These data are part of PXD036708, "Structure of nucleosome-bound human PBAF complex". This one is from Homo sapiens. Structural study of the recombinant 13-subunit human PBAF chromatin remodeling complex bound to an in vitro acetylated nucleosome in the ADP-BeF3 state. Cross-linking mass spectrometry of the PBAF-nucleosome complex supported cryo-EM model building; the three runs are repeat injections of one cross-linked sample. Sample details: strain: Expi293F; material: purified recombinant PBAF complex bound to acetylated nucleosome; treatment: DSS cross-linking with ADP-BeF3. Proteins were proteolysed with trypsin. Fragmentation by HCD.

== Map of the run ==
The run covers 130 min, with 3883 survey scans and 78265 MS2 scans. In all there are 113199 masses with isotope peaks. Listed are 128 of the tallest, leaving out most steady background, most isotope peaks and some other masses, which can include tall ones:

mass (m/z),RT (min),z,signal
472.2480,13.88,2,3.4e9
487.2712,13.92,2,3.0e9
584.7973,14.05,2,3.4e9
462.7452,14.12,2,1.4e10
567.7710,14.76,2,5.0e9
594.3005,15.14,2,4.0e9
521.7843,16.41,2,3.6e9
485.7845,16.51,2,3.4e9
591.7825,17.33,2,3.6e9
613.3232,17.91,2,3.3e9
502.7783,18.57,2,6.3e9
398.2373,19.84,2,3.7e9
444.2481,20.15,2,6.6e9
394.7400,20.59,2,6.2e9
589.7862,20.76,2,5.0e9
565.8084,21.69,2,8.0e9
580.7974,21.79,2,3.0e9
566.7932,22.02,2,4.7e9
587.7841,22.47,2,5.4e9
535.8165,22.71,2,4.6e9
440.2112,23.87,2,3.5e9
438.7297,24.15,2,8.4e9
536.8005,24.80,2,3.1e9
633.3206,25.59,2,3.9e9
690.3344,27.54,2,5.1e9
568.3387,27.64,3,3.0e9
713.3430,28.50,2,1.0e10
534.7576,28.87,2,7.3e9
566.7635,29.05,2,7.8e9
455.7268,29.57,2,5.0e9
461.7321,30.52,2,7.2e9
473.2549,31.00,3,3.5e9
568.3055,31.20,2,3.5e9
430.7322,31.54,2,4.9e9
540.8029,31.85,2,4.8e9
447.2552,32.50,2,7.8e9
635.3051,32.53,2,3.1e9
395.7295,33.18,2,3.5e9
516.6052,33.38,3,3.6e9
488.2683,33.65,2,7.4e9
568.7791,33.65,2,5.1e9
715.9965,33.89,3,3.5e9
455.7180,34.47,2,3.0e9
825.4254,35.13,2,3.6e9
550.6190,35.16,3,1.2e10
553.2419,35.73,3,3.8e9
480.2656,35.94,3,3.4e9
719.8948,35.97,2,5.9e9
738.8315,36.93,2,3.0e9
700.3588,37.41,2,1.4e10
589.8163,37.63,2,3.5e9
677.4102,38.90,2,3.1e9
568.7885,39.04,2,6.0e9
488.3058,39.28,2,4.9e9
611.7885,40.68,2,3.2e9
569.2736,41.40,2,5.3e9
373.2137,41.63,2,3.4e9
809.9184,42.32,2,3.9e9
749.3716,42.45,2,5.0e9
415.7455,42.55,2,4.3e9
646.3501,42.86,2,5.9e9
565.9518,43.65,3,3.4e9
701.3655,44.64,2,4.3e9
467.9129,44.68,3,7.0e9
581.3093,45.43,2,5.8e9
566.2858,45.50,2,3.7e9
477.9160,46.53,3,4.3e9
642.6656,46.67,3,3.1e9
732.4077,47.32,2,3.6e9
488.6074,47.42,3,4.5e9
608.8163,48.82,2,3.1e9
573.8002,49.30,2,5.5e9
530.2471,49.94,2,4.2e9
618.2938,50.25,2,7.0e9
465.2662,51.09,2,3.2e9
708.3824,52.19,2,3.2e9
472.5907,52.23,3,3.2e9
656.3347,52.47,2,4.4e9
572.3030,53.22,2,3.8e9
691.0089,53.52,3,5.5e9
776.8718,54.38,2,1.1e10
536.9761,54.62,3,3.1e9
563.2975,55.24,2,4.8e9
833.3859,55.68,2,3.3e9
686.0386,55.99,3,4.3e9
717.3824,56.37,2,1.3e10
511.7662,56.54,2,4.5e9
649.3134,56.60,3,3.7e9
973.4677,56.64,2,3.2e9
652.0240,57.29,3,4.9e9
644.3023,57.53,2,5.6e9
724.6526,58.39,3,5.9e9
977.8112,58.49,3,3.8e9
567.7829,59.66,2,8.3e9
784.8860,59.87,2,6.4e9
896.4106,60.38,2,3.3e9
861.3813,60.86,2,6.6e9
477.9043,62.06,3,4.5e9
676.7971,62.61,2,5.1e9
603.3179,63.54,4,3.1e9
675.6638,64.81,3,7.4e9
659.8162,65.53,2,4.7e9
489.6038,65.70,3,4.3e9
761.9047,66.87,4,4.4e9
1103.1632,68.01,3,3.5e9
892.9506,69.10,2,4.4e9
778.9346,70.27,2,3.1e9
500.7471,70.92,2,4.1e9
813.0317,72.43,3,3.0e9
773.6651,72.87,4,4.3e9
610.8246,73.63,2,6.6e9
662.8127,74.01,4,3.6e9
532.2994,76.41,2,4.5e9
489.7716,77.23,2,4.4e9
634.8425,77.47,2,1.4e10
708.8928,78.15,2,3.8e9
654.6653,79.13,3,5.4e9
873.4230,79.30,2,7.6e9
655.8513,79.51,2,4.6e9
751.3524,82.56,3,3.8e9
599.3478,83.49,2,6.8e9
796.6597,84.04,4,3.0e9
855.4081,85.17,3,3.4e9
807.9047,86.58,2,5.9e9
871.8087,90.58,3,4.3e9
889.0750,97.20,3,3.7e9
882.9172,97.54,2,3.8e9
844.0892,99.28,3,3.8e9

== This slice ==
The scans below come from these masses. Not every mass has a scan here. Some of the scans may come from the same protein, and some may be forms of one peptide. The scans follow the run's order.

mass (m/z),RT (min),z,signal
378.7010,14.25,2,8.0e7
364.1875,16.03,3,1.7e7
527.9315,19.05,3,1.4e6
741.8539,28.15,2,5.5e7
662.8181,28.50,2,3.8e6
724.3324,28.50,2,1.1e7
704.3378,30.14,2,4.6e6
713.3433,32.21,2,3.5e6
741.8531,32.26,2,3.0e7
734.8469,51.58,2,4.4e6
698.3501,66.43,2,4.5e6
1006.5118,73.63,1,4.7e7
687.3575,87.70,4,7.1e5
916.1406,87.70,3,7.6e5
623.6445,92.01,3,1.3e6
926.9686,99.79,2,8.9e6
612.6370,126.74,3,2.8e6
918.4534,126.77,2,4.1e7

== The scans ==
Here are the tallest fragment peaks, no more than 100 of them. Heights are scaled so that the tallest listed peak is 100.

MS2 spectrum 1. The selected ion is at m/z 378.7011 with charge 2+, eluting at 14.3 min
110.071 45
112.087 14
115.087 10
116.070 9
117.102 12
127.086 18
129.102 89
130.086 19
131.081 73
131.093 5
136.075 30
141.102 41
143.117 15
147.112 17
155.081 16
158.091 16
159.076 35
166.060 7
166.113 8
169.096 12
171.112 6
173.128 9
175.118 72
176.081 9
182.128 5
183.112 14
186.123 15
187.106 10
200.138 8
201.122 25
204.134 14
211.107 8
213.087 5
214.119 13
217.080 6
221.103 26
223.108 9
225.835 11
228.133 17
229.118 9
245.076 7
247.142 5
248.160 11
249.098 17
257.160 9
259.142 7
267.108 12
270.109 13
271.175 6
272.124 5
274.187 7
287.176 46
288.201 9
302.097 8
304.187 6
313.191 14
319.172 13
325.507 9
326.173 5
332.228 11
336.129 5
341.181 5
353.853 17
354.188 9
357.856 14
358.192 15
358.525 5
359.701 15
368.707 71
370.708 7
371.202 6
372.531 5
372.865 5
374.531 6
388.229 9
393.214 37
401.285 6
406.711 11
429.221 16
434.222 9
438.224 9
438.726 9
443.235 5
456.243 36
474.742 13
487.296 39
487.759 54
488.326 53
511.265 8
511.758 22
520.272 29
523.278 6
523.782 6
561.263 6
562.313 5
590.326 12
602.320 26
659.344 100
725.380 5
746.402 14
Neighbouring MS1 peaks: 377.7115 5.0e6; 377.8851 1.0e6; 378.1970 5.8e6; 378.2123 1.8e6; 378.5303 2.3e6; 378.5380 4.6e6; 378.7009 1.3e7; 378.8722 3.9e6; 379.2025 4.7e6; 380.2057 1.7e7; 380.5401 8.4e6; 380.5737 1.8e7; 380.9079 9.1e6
Labelled peaks:
y6: 659.34
y1: 175.12
y4: 487.30
y5: 602.32
a2: 127.09
b2: 155.08
y1-NH3: 158.09
R-NH3 immonium: 112.09
b3: 270.11
y2-NH3: 257.16
y3: 388.23
y2: 274.19
y3-NH3: 371.20
Sequence: PGDVNVR, very high

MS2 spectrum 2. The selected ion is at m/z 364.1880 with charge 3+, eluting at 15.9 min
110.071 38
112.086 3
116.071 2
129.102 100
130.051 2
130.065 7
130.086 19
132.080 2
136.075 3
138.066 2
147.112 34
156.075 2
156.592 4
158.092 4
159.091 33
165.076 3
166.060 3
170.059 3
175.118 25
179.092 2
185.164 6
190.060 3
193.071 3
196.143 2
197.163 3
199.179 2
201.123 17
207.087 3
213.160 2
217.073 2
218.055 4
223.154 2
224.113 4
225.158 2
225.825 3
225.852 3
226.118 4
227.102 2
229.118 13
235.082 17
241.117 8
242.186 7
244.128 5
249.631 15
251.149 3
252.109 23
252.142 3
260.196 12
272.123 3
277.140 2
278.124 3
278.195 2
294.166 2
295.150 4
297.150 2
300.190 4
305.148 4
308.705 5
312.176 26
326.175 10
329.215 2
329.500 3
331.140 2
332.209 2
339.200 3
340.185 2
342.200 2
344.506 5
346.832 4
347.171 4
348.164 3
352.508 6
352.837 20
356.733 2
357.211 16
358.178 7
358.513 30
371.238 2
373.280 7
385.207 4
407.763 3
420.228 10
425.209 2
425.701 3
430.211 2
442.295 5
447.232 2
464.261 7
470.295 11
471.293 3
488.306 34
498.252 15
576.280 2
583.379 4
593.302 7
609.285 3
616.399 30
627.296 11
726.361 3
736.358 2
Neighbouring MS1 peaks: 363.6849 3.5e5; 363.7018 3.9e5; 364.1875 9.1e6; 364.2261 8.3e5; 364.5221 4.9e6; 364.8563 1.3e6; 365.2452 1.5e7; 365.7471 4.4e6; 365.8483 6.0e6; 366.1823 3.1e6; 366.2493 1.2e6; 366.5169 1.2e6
Labelled peaks:
H immonium: 110.07
W immonium: 159.09
precursor-NH3^3: 358.51
y2: 312.18
y1: 175.12
b2: 252.11
b2-NH3: 235.08
y3: 498.25
y3^2: 249.63
y4: 627.30
y6^2: 420.23
y7^3: 326.18
y3-NH3^2: 241.12
b5: 593.30
b4: 464.26
y4-H2O^2: 305.15
y2^2: 156.59
y2-NH3: 295.15
y1-NH3: 158.09
a2: 224.11
b3-NH3: 348.16
y4-H2O: 609.29
y5: 726.36
R-NH3 immonium: 112.09
b4-NH3: 447.23
y2-H2O: 294.17
int(LVE): 342.20
b5-NH3: 576.28
b5^2: 297.15
Sequence: NHLVEWHR, very high

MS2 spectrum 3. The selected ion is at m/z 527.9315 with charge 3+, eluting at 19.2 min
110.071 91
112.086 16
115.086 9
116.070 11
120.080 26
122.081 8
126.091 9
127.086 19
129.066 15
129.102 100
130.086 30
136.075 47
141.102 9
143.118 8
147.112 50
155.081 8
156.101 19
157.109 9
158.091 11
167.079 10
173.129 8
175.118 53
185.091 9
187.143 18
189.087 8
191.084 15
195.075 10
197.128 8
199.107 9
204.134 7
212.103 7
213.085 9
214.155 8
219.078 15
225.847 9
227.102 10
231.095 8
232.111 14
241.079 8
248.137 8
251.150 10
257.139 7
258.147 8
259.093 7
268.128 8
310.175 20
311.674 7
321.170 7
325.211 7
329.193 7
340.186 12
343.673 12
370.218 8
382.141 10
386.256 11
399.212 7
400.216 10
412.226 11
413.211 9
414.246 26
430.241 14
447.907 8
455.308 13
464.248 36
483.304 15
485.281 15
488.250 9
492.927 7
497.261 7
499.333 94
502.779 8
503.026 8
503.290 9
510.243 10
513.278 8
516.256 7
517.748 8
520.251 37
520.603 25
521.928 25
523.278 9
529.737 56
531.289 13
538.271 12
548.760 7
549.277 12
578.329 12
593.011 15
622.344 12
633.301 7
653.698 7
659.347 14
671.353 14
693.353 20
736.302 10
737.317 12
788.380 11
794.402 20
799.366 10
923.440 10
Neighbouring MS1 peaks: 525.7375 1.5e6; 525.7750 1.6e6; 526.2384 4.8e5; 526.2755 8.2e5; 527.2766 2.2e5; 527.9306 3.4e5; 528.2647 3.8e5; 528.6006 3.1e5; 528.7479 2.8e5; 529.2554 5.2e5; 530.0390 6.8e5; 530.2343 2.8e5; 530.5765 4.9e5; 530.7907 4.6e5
Labelled peaks:
y1-H2O: 129.10
y1: 147.11
y1-NH3: 130.09
F immonium: 120.08
precursor-H2O^3: 521.93
y6: 693.35
y7: 794.40
R-NH3 immonium: 112.09
b4: 430.24
b6: 659.35
b5: 531.29
y5: 578.33
b4-H2O: 412.23
b7: 788.38
y8: 923.44
a5: 503.29
b4-NH3: 413.21
b5-H2O: 513.28
y9-NH3^2: 517.75
b3: 329.19
b6-H2O^2: 321.17
b5-H2O^2: 257.14
Sequence: RTATTQETDGFQVK, very high

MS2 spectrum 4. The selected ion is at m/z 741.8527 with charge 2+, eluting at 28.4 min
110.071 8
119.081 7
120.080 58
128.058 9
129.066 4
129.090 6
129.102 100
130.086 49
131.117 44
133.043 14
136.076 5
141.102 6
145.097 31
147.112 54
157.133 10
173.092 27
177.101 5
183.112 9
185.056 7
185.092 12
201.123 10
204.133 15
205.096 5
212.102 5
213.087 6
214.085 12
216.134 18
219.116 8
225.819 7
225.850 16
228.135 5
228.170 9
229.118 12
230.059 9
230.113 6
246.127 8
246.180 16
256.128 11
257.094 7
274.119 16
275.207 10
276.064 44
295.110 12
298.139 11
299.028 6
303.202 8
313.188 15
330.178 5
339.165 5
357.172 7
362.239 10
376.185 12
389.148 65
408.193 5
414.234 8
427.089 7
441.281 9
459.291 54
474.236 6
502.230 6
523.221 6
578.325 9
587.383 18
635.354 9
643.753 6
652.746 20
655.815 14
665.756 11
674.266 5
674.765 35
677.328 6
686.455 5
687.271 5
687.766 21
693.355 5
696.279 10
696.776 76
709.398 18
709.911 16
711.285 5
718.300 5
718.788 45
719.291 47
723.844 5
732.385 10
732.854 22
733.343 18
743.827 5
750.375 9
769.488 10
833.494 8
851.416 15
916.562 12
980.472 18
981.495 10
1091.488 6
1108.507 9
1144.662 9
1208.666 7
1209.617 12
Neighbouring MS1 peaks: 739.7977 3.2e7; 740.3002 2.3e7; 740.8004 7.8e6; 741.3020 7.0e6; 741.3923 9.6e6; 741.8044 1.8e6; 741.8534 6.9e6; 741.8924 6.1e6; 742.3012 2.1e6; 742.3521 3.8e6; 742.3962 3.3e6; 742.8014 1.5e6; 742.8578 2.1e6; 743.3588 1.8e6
Labelled peaks:
y1-H2O: 129.10
F immonium: 120.08
y1: 147.11
y1-NH3: 130.09
a2: 145.10
b2: 173.09
precursor-H2O^2: 732.85
b7: 733.34
y8: 980.47
y2: 246.18
y7: 851.42
y11^2: 655.82
b3-H2O: 256.13
y5: 578.33
y2-H2O: 228.17
y6: 750.38
y9: 1108.51
b4-H2O: 357.17
y9-NH3: 1091.49
Sequence: TATTQETD[Carbamidomethyl]GFQVK, very low

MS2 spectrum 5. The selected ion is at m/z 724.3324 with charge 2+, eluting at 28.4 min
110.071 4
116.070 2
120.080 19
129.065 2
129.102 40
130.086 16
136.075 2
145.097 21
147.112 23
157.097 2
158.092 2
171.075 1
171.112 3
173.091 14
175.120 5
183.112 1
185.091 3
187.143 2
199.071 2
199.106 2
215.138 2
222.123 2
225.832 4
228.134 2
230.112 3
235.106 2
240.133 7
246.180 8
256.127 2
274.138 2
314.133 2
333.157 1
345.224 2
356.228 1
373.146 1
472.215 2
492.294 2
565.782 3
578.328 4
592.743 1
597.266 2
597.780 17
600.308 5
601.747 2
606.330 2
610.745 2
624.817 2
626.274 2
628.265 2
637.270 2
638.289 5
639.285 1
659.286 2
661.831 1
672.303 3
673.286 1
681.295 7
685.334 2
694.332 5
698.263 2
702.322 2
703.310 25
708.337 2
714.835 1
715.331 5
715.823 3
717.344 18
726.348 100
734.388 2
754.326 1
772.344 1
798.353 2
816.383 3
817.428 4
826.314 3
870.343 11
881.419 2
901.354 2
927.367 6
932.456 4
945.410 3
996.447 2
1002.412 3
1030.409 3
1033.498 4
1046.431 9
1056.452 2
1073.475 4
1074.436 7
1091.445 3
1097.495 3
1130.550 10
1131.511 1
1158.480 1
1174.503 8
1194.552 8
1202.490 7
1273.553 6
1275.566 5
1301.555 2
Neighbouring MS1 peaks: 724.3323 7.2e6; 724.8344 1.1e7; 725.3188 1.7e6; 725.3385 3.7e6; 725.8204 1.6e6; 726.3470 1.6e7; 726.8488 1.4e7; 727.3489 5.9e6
Labelled peaks:
y1-H2O: 129.10
y1: 147.11
a2: 145.10
F immonium: 120.08
y1-NH3: 130.09
b2: 173.09
b8: 870.34
a10: 1046.43
y2: 246.18
b11: 1202.49
b10: 1074.44
a12: 1273.55
b9: 927.37
y11: 1275.57
precursor-H2O^2: 715.33
y11^2: 638.29
y5: 578.33
y9: 1073.48
precursor-NH3^2: 715.82
b3: 274.14
b12: 1301.56
y9-NH3: 1056.45
b3-H2O: 256.13
y3-H2O: 356.23
Sequence: TATTQETDGFQVK and a sodium ion in place of a proton (+21.982 Da), position not fixed by the fragments, high

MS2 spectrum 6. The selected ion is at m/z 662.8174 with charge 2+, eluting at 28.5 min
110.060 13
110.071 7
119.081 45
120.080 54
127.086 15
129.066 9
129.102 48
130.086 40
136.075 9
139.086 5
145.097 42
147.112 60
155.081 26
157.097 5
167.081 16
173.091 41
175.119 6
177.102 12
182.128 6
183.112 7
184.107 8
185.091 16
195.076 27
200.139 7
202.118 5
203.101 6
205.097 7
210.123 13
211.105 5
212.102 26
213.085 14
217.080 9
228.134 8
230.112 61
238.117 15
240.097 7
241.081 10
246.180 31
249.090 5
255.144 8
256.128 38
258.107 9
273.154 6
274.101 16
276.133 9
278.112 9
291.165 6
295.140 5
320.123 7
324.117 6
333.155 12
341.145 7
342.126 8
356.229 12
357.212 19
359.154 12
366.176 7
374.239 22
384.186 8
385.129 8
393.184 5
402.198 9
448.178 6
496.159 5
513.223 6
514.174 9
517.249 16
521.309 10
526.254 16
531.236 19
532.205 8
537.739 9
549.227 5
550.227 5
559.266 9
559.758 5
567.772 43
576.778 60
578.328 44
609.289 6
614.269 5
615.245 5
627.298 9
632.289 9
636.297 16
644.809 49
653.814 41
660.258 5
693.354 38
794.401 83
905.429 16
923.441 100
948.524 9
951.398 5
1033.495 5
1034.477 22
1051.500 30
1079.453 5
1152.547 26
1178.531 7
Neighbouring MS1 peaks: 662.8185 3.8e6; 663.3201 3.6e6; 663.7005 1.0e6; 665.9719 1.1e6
Relative to scan 3, the neutral mass is about 257.15 Da lighter. Recurring here: that scan's y1, y5, y6, y7 and y8. Shifted by that mass: scan 3's b4 to 173.09 (b2 here), b6 to 402.20 (b4 here), b7 to 531.24 (b5 here).
Labelled peaks:
y8: 923.44
y7: 794.40
int(TQ): 230.11
y1: 147.11
y10^2: 576.78
F immonium: 120.08
y1-H2O: 129.10
y5: 578.33
y10-H2O^2: 567.77
a2: 145.10
precursor-H2O^2: 653.81
b2: 173.09
y1-NH3: 130.09
b3-H2O: 256.13
y6: 693.35
y2: 246.18
y9: 1051.50
b2-H2O: 155.08
y10: 1152.55
int(TQ-H2O): 212.10
y3: 374.24
y9-NH3: 1034.48
b5: 531.24
y3-NH3: 357.21
y9-H2O^2: 517.25
y8-H2O: 905.43
int(TDG): 274.10
int(TT-H2O): 185.09
y9^2: 526.25
y3-H2O: 356.23
int(TQE): 359.15
int(GFQ): 333.16
int(GF-CO): 177.10
y4: 521.31
int(FQ): 276.13
b4: 402.20
b6: 632.29
int(QE): 258.11
int(TD): 217.08
y11^2: 627.30
b4-H2O: 384.19
int(QV): 228.13
int(QV-CO): 200.14
int(GF): 205.10
int(DGF): 320.12
int(TQE-H2O): 341.15
b11: 1178.53
int(QE-H2O): 240.10
int(DGFQ): 448.18
b5-H2O: 513.22
int(TT): 203.10
y9-H2O: 1033.50
b6-H2O: 614.27
b10: 1079.45
b9: 951.40
int(TQ-CO): 202.12
Sequence: ATTQETDGFQVK, very high

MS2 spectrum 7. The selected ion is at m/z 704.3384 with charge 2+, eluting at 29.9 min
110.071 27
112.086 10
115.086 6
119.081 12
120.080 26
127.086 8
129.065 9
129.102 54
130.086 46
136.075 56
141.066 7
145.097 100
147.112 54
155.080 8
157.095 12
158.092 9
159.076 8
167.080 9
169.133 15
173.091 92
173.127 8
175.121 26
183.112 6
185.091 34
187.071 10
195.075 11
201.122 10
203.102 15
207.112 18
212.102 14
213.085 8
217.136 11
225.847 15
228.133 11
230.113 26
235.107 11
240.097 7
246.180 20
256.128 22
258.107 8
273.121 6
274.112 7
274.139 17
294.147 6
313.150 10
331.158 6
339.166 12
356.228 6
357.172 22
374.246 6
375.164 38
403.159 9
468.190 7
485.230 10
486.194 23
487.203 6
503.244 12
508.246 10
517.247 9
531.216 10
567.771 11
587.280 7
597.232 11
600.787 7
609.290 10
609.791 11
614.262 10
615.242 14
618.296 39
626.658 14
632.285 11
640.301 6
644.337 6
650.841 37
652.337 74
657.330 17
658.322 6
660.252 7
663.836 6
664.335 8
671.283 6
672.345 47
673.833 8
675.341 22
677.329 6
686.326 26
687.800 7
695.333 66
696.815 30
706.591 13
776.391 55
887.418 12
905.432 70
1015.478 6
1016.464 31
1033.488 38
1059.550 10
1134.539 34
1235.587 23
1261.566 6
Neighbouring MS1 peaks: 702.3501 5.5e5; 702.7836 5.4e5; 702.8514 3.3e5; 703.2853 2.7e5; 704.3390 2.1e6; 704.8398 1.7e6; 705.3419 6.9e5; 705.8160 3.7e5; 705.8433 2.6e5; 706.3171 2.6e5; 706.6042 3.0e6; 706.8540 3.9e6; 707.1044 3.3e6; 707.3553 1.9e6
Against scan 5, this peptide measures about 39.99 Da lighter. Shared peaks include that scan's b2, b3, y1 and y2. Shifted by that mass, divided by the ion's charge: scan 5's b12 to 1261.57, y9 to 1033.49, y11 to 1235.59, y11^2 to 618.30.
Labelled peaks:
a2: 145.10
b2: 173.09
y8: 905.43
precursor-H2O^2: 695.33
y7: 776.39
y1-H2O: 129.10
y1: 147.11
y1-NH3: 130.09
y11^2: 618.30
y9: 1033.49
y10: 1134.54
int(TT-H2O): 185.09
y9-NH3: 1016.46
int(TQ): 230.11
F immonium: 120.08
y11: 1235.59
b3-H2O: 256.13
y6: 675.34
b4-H2O: 357.17
y2: 246.18
y6-H2O: 657.33
b3: 274.14
int(TT): 203.10
int(TQ-H2O): 212.10
b5: 503.24
y8-H2O: 887.42
y11-H2O^2+i: 609.79
int(QV): 228.13
y10^2: 567.77
b6: 632.29
y9-H2O^2: 508.25
y11-H2O^2: 609.29
b5-H2O: 485.23
int(TTQ-H2O): 313.15
int(TD[Dehydrated]GF): 403.16
y9^2: 517.25
b2-H2O: 155.08
int(QE): 258.11
int(QE-H2O): 240.10
y6-NH3: 658.32
y9-H2O: 1015.48
int(TTQ): 331.16
y3-H2O: 356.23
b12: 1261.57
Sequence: TATTQETD[Dehydrated]GFQVK, moderate

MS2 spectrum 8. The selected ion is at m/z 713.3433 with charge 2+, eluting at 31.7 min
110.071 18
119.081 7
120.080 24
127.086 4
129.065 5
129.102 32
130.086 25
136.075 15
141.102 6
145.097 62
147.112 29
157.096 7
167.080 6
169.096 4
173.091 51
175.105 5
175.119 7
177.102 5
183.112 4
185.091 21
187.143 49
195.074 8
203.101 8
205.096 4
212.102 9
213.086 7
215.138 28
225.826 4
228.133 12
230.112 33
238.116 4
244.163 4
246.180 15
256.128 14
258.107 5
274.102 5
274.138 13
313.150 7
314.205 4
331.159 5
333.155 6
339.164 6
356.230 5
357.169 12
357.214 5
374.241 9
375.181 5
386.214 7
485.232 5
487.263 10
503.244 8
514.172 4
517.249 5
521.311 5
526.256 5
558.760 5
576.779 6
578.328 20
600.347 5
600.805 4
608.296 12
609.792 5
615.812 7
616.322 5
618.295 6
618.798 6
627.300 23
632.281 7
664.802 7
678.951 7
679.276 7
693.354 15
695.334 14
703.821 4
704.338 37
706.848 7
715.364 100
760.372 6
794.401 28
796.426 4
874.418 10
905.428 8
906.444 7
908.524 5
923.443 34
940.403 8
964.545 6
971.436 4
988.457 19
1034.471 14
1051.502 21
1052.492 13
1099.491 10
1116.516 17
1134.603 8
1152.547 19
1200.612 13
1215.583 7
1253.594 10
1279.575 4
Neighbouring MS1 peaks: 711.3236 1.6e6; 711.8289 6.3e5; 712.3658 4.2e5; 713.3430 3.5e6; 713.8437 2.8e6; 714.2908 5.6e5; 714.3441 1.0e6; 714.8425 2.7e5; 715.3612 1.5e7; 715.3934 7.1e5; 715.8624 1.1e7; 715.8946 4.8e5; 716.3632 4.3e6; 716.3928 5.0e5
Compared with scan 5, this peptide measures about 21.98 Da lighter. Recurring here: scan 5's b2, b3, y1, y2 and y5. Moved by the same mass, divided by the ion's charge: that scan's b12 to 1279.58, y9 to 1051.50, y11 to 1253.59, y11^2 to 627.30.
Labelled peaks:
a2: 145.10
b2: 173.09
precursor-H2O^2: 704.34
y8: 923.44
int(TQ): 230.11
y1-H2O: 129.10
y1: 147.11
y7: 794.40
y1-NH3: 130.09
F immonium: 120.08
y11^2: 627.30
y9: 1051.50
int(TT-H2O): 185.09
y5: 578.33
y10: 1152.55
y6: 693.35
y2: 246.18
y9-NH3: 1034.47
b3-H2O: 256.13
b3: 274.14
int(QV): 228.13
y11: 1253.59
int(TQ-H2O): 212.10
y3: 374.24
b5: 503.24
int(TT): 203.10
y8-H2O: 905.43
b6: 632.28
int(TTQ-H2O): 313.15
y10^2: 576.78
y11-H2O^2+i: 618.80
y11-H2O^2: 618.30
int(GFQ): 333.16
y3-NH3: 357.21
int(QE): 258.11
y9-H2O^2: 517.25
int(TT-CO): 175.11
int(GF-CO): 177.10
int(TDG): 274.10
y9^2: 526.26
y4: 521.31
b4: 375.18
int(TTQ): 331.16
y3-H2O: 356.23
b5-H2O: 485.23
b12: 1279.58
int(GF): 205.10
Sequence: TATTQETDGFQVK, very high

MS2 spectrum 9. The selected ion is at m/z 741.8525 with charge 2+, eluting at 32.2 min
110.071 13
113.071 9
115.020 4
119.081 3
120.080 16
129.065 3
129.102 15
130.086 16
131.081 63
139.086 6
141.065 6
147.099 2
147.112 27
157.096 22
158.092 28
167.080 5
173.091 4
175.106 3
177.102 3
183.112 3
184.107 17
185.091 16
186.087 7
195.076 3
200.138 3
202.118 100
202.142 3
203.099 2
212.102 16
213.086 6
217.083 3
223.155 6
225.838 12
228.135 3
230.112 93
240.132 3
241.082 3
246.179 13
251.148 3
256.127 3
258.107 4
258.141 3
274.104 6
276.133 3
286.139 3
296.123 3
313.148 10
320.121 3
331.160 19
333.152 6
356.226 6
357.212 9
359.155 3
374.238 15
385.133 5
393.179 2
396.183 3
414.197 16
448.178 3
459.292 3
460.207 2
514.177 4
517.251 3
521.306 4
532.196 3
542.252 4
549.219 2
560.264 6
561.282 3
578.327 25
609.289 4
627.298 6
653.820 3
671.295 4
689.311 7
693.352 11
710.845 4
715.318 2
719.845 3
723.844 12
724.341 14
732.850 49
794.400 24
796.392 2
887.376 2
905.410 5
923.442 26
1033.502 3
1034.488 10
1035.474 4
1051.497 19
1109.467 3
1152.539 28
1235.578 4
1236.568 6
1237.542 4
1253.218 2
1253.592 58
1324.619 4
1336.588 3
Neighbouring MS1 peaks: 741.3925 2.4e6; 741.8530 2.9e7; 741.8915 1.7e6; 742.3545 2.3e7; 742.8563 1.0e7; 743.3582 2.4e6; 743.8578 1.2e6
Against scan 8, this peptide measures about 57.02 Da heavier. Shared peaks include that scan's y5, y6, y7, y8, y9, y10, y11 and y11^2. Shifted by that mass: scan 8's b2 to 230.11, b3 to 331.16, b5 to 560.26, b6 to 689.31, b12 to 1336.59.
Labelled peaks:
a2: 202.12
b2: 230.11
a1: 131.08
y11: 1253.59
precursor-H2O^2: 732.85
y10: 1152.54
y1: 147.11
y8: 923.44
y5: 578.33
y7: 794.40
y9: 1051.50
b3: 331.16
F immonium: 120.08
b4-H2O: 414.20
y1-NH3: 130.09
b2-H2O: 212.10
y1-H2O: 129.10
y3: 374.24
y2: 246.18
y6: 693.35
b3-H2O: 313.15
y3-NH3: 357.21
b6: 689.31
b5: 560.26
y11-NH3: 1236.57
y11^2: 627.30
y3-H2O: 356.23
int(TDG): 274.10
int(GFQ): 333.15
int(AT): 173.09
y4: 521.31
y12: 1324.62
b6-H2O: 671.30
b11: 1237.54
int(QE): 258.11
b5-H2O: 542.25
y11-H2O: 1235.58
b10: 1109.47
int(DGFQ): 448.18
y9-H2O^2: 517.25
int(QV-CO): 200.14
int(TQE): 359.16
int(QV): 228.14
int(DGF): 320.12
b12: 1336.59
y12-H2O^2: 653.82
int(FQ): 276.13
int(TD): 217.08
y9-H2O: 1033.50
b8-H2O: 887.38
Sequence: [Carbamidomethyl]-TATTQETDGFQVK, low

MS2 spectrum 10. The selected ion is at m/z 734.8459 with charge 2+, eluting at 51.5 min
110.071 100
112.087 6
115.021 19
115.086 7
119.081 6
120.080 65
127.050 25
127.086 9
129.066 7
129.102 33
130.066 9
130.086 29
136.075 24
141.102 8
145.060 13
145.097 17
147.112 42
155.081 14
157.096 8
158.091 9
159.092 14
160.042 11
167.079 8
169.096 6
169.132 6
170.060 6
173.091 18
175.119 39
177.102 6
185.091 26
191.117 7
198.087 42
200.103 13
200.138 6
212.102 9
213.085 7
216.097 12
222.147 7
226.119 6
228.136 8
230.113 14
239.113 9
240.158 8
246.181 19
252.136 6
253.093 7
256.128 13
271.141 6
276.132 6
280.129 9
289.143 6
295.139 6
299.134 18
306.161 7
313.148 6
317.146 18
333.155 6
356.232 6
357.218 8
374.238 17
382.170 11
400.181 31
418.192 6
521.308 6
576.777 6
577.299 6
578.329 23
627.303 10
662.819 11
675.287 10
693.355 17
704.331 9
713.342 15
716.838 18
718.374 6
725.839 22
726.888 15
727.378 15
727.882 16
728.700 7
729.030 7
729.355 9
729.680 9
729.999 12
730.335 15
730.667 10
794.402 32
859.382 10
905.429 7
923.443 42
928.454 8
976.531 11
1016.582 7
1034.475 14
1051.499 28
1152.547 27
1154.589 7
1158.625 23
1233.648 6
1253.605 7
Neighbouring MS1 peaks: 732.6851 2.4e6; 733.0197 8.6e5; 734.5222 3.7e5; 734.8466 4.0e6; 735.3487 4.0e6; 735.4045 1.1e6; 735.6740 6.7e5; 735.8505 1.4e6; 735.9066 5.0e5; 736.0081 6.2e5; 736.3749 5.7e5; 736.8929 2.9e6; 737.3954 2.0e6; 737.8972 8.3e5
Against scan 8, this peptide measures about 43.01 Da heavier. Shared peaks include that scan's y6, y7, y8, y9, y10, y10^2, y11 and y11^2. Shifted by that mass: scan 8's b2 to 216.10, b3 to 317.15, b4 to 418.19, b6 to 675.29.
Labelled peaks:
F immonium: 120.08
b2-H2O: 198.09
y8: 923.44
y1: 147.11
y1-H2O: 129.10
y7: 794.40
b4-H2O: 400.18
y1-NH3: 130.09
y9: 1051.50
y10: 1152.55
y5: 578.33
precursor-H2O^2: 725.84
y2: 246.18
b3: 317.15
b3-H2O: 299.13
y6: 693.36
y3: 374.24
y9-NH3: 1034.48
b1: 145.06
b2: 216.10
y12^2: 662.82
y11^2: 627.30
b6: 675.29
y8-H2O: 905.43
y11: 1253.61
y4: 521.31
int(GFQ): 333.16
b4: 418.19
y10^2: 576.78
Sequence: [Carbamyl]-TATTQETDGFQVK, high

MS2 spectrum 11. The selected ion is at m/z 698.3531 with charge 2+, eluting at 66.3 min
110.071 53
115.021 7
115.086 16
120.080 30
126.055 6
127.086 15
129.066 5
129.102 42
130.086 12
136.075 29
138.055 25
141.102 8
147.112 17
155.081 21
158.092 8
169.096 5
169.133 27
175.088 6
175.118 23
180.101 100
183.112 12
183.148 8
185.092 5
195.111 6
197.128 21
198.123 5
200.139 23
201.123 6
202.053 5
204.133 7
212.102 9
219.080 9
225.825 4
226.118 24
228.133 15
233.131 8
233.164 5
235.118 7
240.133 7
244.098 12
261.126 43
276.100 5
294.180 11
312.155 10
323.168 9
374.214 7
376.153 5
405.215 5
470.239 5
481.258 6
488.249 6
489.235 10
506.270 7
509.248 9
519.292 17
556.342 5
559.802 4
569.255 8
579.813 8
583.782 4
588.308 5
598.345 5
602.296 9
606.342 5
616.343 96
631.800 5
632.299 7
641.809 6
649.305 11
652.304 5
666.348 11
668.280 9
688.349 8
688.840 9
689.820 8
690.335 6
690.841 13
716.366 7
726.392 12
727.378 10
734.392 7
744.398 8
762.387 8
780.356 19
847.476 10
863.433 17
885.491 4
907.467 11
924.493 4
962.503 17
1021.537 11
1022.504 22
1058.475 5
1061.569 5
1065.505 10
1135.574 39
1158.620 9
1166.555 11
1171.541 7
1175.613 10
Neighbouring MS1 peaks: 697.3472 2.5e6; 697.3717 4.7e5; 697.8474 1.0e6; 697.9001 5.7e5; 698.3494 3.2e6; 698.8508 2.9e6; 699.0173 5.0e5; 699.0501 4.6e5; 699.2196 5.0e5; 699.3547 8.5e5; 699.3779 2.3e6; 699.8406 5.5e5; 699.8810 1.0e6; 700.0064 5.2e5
Labelled peaks:
y5: 616.34
b2: 261.13
y1-H2O: 129.10
y9: 1135.57
F immonium: 120.08
Y immonium: 136.08
b2-CH4SO: 197.13
b6: 780.36
y1: 147.11
y4: 519.29
y1-NH3: 130.09
y7: 907.47
y2: 294.18
precursor-CH4SO^2: 666.35
y6-NH3: 727.38
b4: 489.24
int(QPP): 323.17
a2: 233.13
y6: 744.40
b3: 374.21
y10^2: 641.81
b5: 652.30
y3-NH3: 405.22
int(PPQF): 470.24
int(M[Oxidation]LD): 376.15
Sequence: LM[Oxidation]LDYQPPQFK, high

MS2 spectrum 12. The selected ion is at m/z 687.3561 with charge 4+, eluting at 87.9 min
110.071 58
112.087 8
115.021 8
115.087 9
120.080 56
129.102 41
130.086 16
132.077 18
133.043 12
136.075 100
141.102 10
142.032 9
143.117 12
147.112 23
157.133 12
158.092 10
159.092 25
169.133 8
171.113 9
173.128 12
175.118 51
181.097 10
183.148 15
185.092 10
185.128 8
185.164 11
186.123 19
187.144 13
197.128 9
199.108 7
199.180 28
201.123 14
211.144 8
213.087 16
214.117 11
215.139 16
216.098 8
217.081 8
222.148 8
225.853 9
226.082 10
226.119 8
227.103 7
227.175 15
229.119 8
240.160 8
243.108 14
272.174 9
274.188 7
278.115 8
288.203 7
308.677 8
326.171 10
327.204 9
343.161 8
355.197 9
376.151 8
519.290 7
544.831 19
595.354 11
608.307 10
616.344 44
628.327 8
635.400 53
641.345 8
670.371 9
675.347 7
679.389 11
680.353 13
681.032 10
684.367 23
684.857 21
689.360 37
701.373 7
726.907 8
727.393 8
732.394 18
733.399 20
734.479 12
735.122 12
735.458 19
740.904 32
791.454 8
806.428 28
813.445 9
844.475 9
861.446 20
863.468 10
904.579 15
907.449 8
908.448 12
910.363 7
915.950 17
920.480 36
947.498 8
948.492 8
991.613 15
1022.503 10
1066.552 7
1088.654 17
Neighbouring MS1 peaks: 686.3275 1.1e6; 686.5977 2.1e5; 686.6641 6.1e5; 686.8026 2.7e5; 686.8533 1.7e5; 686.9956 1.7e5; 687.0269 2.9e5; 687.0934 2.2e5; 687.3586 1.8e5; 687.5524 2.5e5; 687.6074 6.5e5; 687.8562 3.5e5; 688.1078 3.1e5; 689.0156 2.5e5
Compared with scan 11, the neutral mass is about 1350.70 Da heavier. Recurring here: scan 11's y1, y4, y5 and y7.
Labelled peaks:
Y immonium: 136.08
F immonium: 120.08
y5: 616.34
y1-H2O: 129.10
b16^2: 920.48
b13^2: 740.90
b14^2: 806.43
b12^2: 684.37
y1: 147.11
b13-NH3^2: 732.39
y1-NH3: 130.09
C(cam) immonium: 133.04
y8: 1022.50
y7: 907.45
y5^2: 308.68
R-NH3 immonium: 112.09
y4: 519.29
b12-H2O^2: 675.35
Sequence: RPGDVNVRC[Carbamidomethyl]TVLLMLDYQPPQFK, high

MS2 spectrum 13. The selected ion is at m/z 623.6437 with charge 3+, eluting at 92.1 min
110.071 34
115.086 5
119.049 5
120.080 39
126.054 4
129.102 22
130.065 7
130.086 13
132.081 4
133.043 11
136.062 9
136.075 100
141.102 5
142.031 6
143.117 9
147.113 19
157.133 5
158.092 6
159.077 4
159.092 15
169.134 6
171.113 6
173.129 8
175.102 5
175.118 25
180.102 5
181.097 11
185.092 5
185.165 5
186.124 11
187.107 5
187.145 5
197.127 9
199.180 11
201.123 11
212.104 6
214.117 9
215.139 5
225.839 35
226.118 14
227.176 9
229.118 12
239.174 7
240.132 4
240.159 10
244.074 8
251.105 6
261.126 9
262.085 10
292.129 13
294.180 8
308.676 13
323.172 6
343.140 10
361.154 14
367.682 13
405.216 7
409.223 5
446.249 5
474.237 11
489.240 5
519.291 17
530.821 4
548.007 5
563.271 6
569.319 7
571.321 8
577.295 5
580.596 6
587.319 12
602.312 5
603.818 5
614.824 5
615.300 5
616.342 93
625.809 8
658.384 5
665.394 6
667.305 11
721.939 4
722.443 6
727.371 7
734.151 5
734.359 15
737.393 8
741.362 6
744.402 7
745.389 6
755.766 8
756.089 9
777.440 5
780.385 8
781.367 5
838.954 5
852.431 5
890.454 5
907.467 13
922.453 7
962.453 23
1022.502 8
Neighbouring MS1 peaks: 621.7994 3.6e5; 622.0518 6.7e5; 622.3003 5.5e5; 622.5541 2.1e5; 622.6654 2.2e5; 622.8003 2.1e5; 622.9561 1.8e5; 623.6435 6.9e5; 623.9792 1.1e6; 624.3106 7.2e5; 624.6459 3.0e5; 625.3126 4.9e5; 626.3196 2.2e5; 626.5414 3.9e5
Relative to scan 11, this peptide measures about 473.22 Da heavier. The peaks in common include that scan's y1, y2, y4, y5, y6 and y7. Shifted by that mass: scan 11's b2 to 734.36 (b6 here), b4 to 962.45 (b8 here).
Labelled peaks:
Y immonium: 136.08
y5: 616.34
F immonium: 120.08
b8: 962.45
y1-H2O: 129.10
y1: 147.11
y4: 519.29
b6: 734.36
b3: 361.15
int(QP): 226.12
int(YQ): 292.13
y7: 907.47
y5^2: 308.68
y1-NH3: 130.09
b5: 587.32
int(LD): 229.12
int(TV): 201.12
b4: 474.24
a1: 133.04
int(LL-CO): 199.18
b3-H2O: 343.14
b2: 262.09
int(LM[Oxidation]): 261.13
int(LL): 227.18
y8: 1022.50
b2-H2O: 244.07
int(TV-CO): 173.13
y2: 294.18
y6: 744.40
y3-NH3: 405.22
b5-H2O: 569.32
y6-NH3: 727.37
int(QPP): 323.17
precursor-CH4SO^3: 602.31
int(LM[Oxidation]LD): 489.24
Sequence: C[Carbamidomethyl]TVLLM[Oxidation]LDYQPPQFK, very high

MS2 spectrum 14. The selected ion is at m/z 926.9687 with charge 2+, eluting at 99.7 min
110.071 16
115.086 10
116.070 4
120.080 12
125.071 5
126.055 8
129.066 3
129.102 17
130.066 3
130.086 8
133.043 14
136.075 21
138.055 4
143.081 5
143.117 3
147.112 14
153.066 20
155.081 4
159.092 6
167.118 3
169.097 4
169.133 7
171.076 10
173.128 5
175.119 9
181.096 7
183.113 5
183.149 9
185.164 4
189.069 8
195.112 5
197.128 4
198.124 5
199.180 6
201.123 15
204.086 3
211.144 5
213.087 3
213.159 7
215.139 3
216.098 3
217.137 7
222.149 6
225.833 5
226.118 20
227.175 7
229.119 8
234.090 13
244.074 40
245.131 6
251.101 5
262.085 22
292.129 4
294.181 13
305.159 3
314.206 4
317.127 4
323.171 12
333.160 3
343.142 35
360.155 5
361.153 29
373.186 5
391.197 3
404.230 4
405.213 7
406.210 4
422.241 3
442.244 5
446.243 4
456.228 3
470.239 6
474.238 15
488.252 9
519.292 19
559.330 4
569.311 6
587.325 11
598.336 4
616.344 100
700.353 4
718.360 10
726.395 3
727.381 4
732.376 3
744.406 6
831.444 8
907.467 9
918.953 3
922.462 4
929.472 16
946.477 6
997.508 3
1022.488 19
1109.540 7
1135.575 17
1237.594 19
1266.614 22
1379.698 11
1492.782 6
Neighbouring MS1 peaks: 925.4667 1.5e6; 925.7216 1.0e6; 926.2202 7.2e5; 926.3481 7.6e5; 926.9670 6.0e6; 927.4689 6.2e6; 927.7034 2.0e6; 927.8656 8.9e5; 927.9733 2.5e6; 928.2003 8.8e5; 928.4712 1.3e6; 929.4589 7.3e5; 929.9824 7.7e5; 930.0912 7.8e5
Relative to scan 13, this peptide measures about 15.99 Da lighter. Recurring here: that scan's b5, y1, y2, y4, y5, y6, y7 and y8. Shifted by that mass: that scan's b6 to 718.36, b8 to 946.48.
Labelled peaks:
y5: 616.34
b2-H2O: 244.07
b3-H2O: 343.14
b3: 361.15
b2: 262.09
y10: 1266.61
Y immonium: 136.08
int(QP): 226.12
y4: 519.29
y8: 1022.49
b10: 1237.59
y9: 1135.58
y1-H2O: 129.10
b4: 474.24
int(TV): 201.12
a1: 133.04
y1: 147.11
y2: 294.18
a2: 234.09
int(QPP): 323.17
F immonium: 120.08
b5: 587.33
y11: 1379.70
b6: 718.36
y7: 907.47
int(LD): 229.12
y1-NH3: 130.09
b7: 831.44
int(LL): 227.18
int(LM-CO): 217.14
int(VL): 213.16
y3-NH3: 405.21
b9: 1109.54
y6: 744.41
int(LM): 245.13
int(LL-CO): 199.18
b5-H2O: 569.31
b8: 946.48
int(PPQF): 470.24
y12: 1492.78
int(MLD): 360.16
int(PQF): 373.19
int(QP-CO): 198.12
int(TV-CO): 173.13
int(PP): 195.11
int(TV-H2O): 183.11
a5: 559.33
y3-H2O: 404.23
int(YQ): 292.13
int(VL-CO): 185.16
b6-H2O: 700.35
a4: 446.24
y6-NH3: 727.38
int(TVL): 314.21
int(PP-CO): 167.12
b4-H2O: 456.23
a3: 333.16
y3: 422.24
Sequence: C[Carbamidomethyl]TVLLMLDYQPPQFK, very high

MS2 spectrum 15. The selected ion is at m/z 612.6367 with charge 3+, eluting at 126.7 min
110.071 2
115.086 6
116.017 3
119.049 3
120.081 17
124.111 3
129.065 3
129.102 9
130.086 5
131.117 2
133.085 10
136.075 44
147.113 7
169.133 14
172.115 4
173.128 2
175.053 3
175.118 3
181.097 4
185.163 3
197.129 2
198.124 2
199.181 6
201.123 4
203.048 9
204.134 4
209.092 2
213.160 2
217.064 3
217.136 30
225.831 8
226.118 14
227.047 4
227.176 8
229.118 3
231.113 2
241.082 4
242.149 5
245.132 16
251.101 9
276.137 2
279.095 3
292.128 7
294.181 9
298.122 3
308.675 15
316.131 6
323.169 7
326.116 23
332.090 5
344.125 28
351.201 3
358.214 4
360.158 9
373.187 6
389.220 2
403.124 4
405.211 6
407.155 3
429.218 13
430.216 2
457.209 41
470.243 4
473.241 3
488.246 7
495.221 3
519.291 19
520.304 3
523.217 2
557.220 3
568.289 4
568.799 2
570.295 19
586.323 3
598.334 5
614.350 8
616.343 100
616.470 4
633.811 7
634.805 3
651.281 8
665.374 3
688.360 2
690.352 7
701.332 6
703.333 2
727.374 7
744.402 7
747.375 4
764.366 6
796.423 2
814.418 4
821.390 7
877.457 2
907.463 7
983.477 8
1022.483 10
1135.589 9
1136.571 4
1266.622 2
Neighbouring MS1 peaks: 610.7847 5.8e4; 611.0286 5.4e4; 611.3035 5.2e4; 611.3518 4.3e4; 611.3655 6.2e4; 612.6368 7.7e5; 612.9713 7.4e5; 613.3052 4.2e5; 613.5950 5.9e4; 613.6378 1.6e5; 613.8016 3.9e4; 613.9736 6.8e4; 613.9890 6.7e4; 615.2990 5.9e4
Against scan 14, the neutral mass is about 17.03 Da lighter. Shared peaks include scan 14's y1, y2, y4, y5, y6, y7, y8 and y10. Shifted by that mass: that scan's b3 to 344.13, b4 to 457.21, b5 to 570.30, b6 to 701.33, b7 to 814.42.
Labelled peaks:
y5: 616.34
Y immonium: 136.08
b4: 457.21
int(LM-CO): 217.14
b3: 344.13
b3-H2O: 326.12
y4: 519.29
b5: 570.30
F immonium: 120.08
int(LM): 245.13
y5^2: 308.68
int(QP): 226.12
a4: 429.22
y8: 1022.48
int(DY-CO): 251.10
int(MLD): 360.16
y1-H2O: 129.10
y2: 294.18
int(LL): 227.18
int(QPP): 323.17
y10^2: 633.81
y1: 147.11
int(YQ): 292.13
y6: 744.40
y11^2: 690.35
y6-NH3: 727.37
y7: 907.46
y3-NH3: 405.21
int(LL-CO): 199.18
a3: 316.13
b6: 701.33
int(PQF): 373.19
y1-NH3: 130.09
y9^2: 568.29
b7: 814.42
b2-H2O: 227.05
int(TV): 201.12
int(LLM): 358.21
a1: 116.02
int(LMLD): 473.24
int(DYQ): 407.16
int(DY): 279.10
a2: 217.06
int(VL-CO): 185.16
int(LD): 229.12
int(TV-CO): 173.13
int(VL): 213.16
int(QP-CO): 198.12
y13^2: 796.42
y10: 1266.62
int(MLDY): 523.22
Sequence: C[Pyro-carbamidomethyl]TVLLMLDYQPPQFK, moderate

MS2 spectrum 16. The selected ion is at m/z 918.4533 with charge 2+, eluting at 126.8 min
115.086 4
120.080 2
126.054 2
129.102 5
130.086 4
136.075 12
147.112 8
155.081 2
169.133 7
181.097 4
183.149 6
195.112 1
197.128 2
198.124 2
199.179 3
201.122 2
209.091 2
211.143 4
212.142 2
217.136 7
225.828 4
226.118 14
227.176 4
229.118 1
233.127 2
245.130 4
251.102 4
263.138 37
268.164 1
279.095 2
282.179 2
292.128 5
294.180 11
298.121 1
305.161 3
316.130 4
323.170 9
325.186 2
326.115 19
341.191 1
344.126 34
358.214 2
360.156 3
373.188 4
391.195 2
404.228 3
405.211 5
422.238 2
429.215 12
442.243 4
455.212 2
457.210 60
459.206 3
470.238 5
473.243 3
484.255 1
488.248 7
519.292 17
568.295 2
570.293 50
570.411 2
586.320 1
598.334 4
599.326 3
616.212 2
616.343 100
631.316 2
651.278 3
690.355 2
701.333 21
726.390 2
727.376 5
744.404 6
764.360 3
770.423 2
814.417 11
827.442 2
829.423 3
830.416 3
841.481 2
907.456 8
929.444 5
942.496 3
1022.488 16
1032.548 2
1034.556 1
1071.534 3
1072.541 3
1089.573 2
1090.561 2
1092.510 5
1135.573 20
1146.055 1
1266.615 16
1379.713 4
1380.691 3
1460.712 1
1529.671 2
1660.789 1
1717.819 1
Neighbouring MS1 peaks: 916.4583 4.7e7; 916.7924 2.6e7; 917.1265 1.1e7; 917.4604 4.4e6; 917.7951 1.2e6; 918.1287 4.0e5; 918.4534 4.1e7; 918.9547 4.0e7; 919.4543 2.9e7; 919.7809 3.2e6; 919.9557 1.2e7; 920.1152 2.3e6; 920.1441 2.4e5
Against scan 14, this peptide measures about 17.03 Da lighter. Shared peaks include scan 14's y3, y4, y5, y6, y7, y8, y9 and y10. Shifted by that mass: scan 14's b3 to 344.13, b4 to 457.21, b5 to 570.29, b6 to 701.33, b7 to 814.42.
Labelled peaks:
y5: 616.34
b4: 457.21
b5: 570.29
b3: 344.13
b6: 701.33
y9: 1135.57
b3-H2O: 326.12
y4: 519.29
y10: 1266.62
y8: 1022.49
int(QP): 226.12
a4: 429.22
Y immonium: 136.08
y2: 294.18
b7: 814.42
int(QPP): 323.17
y1: 147.11
y7: 907.46
int(LM-CO): 217.14
y6: 744.40
int(PPQF): 470.24
b8: 929.44
y3-NH3: 405.21
y1-H2O: 129.10
y6-NH3: 727.38
b9: 1092.51
int(YQ): 292.13
a3: 316.13
int(LM): 245.13
y1-NH3: 130.09
int(DY-CO): 251.10
int(LL): 227.18
int(PQF): 373.19
int(MLD): 360.16
int(LMLD): 473.24
int(LL-CO): 199.18
y3-H2O: 404.23
y9^2: 568.30
y3: 422.24
int(QP-CO): 198.12
y11^2: 690.36
F immonium: 120.08
int(TV): 201.12
int(LLM): 358.21
int(DY): 279.10
int(PP): 195.11
int(LD): 229.12
Sequence: C[Pyro-carbamidomethyl]TVLLMLDYQPPQFK, moderate

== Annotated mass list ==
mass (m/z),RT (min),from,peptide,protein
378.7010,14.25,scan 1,PGDVNVR,SMARCD1
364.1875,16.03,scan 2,NHLVEWHR,SMARCD1 (or a close relative)
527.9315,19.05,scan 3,RTATTQETDGFQVK,SMARCD1
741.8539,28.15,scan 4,TATTQETD[Carbamidomethyl]GFQVK (only a guess),"SMARCD1, if the peptide is right"
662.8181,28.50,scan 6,ATTQETDGFQVK,SMARCD1
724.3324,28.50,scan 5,TATTQETDGFQVK with a sodium ion in place of a proton (+21.982 Da) (unlocalised),SMARCD1
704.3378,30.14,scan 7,TATTQETD[Dehydrated]GFQVK (uncertain),"SMARCD1, if the peptide is right"
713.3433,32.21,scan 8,TATTQETDGFQVK,SMARCD1
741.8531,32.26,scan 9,[Carbamidomethyl]-TATTQETDGFQVK (uncertain),"SMARCD1, if the peptide is right"
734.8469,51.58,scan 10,[Carbamyl]-TATTQETDGFQVK,SMARCD1
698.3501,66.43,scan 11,LM[Oxidation]LDYQPPQFK,SMARCD1 (or a close relative)
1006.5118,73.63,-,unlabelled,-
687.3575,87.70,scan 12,RPGDVNVRC[Carbamidomethyl]TVLLMLDYQPPQFK,SMARCD1
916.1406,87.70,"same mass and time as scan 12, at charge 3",RPGDVNVRC[Carbamidomethyl]TVLLMLDYQPPQFK,SMARCD1
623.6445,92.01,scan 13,C[Carbamidomethyl]TVLLM[Oxidation]LDYQPPQFK,SMARCD1
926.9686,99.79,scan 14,C[Carbamidomethyl]TVLLMLDYQPPQFK,SMARCD1
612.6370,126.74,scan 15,C[Pyro-carbamidomethyl]TVLLMLDYQPPQFK (uncertain),"SMARCD1, if the peptide is right"
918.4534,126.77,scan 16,C[Pyro-carbamidomethyl]TVLLMLDYQPPQFK (uncertain),"SMARCD1, if the peptide is right"

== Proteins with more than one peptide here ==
- Scans 1, 2, 3, 5, 6, 8, 10, 11, 12, 13 and 14: 8 peptides of SWI/SNF-related matrix-associated actin-dependent regulator of chromatin subfamily D member 1 (SMARCD1, Q96GM5). These scans cover residues 253-296 of its 515 residues. 2 of the peptides could also come from a close relative. Scans 4, 7, 9, 15 and 16 may belong here too.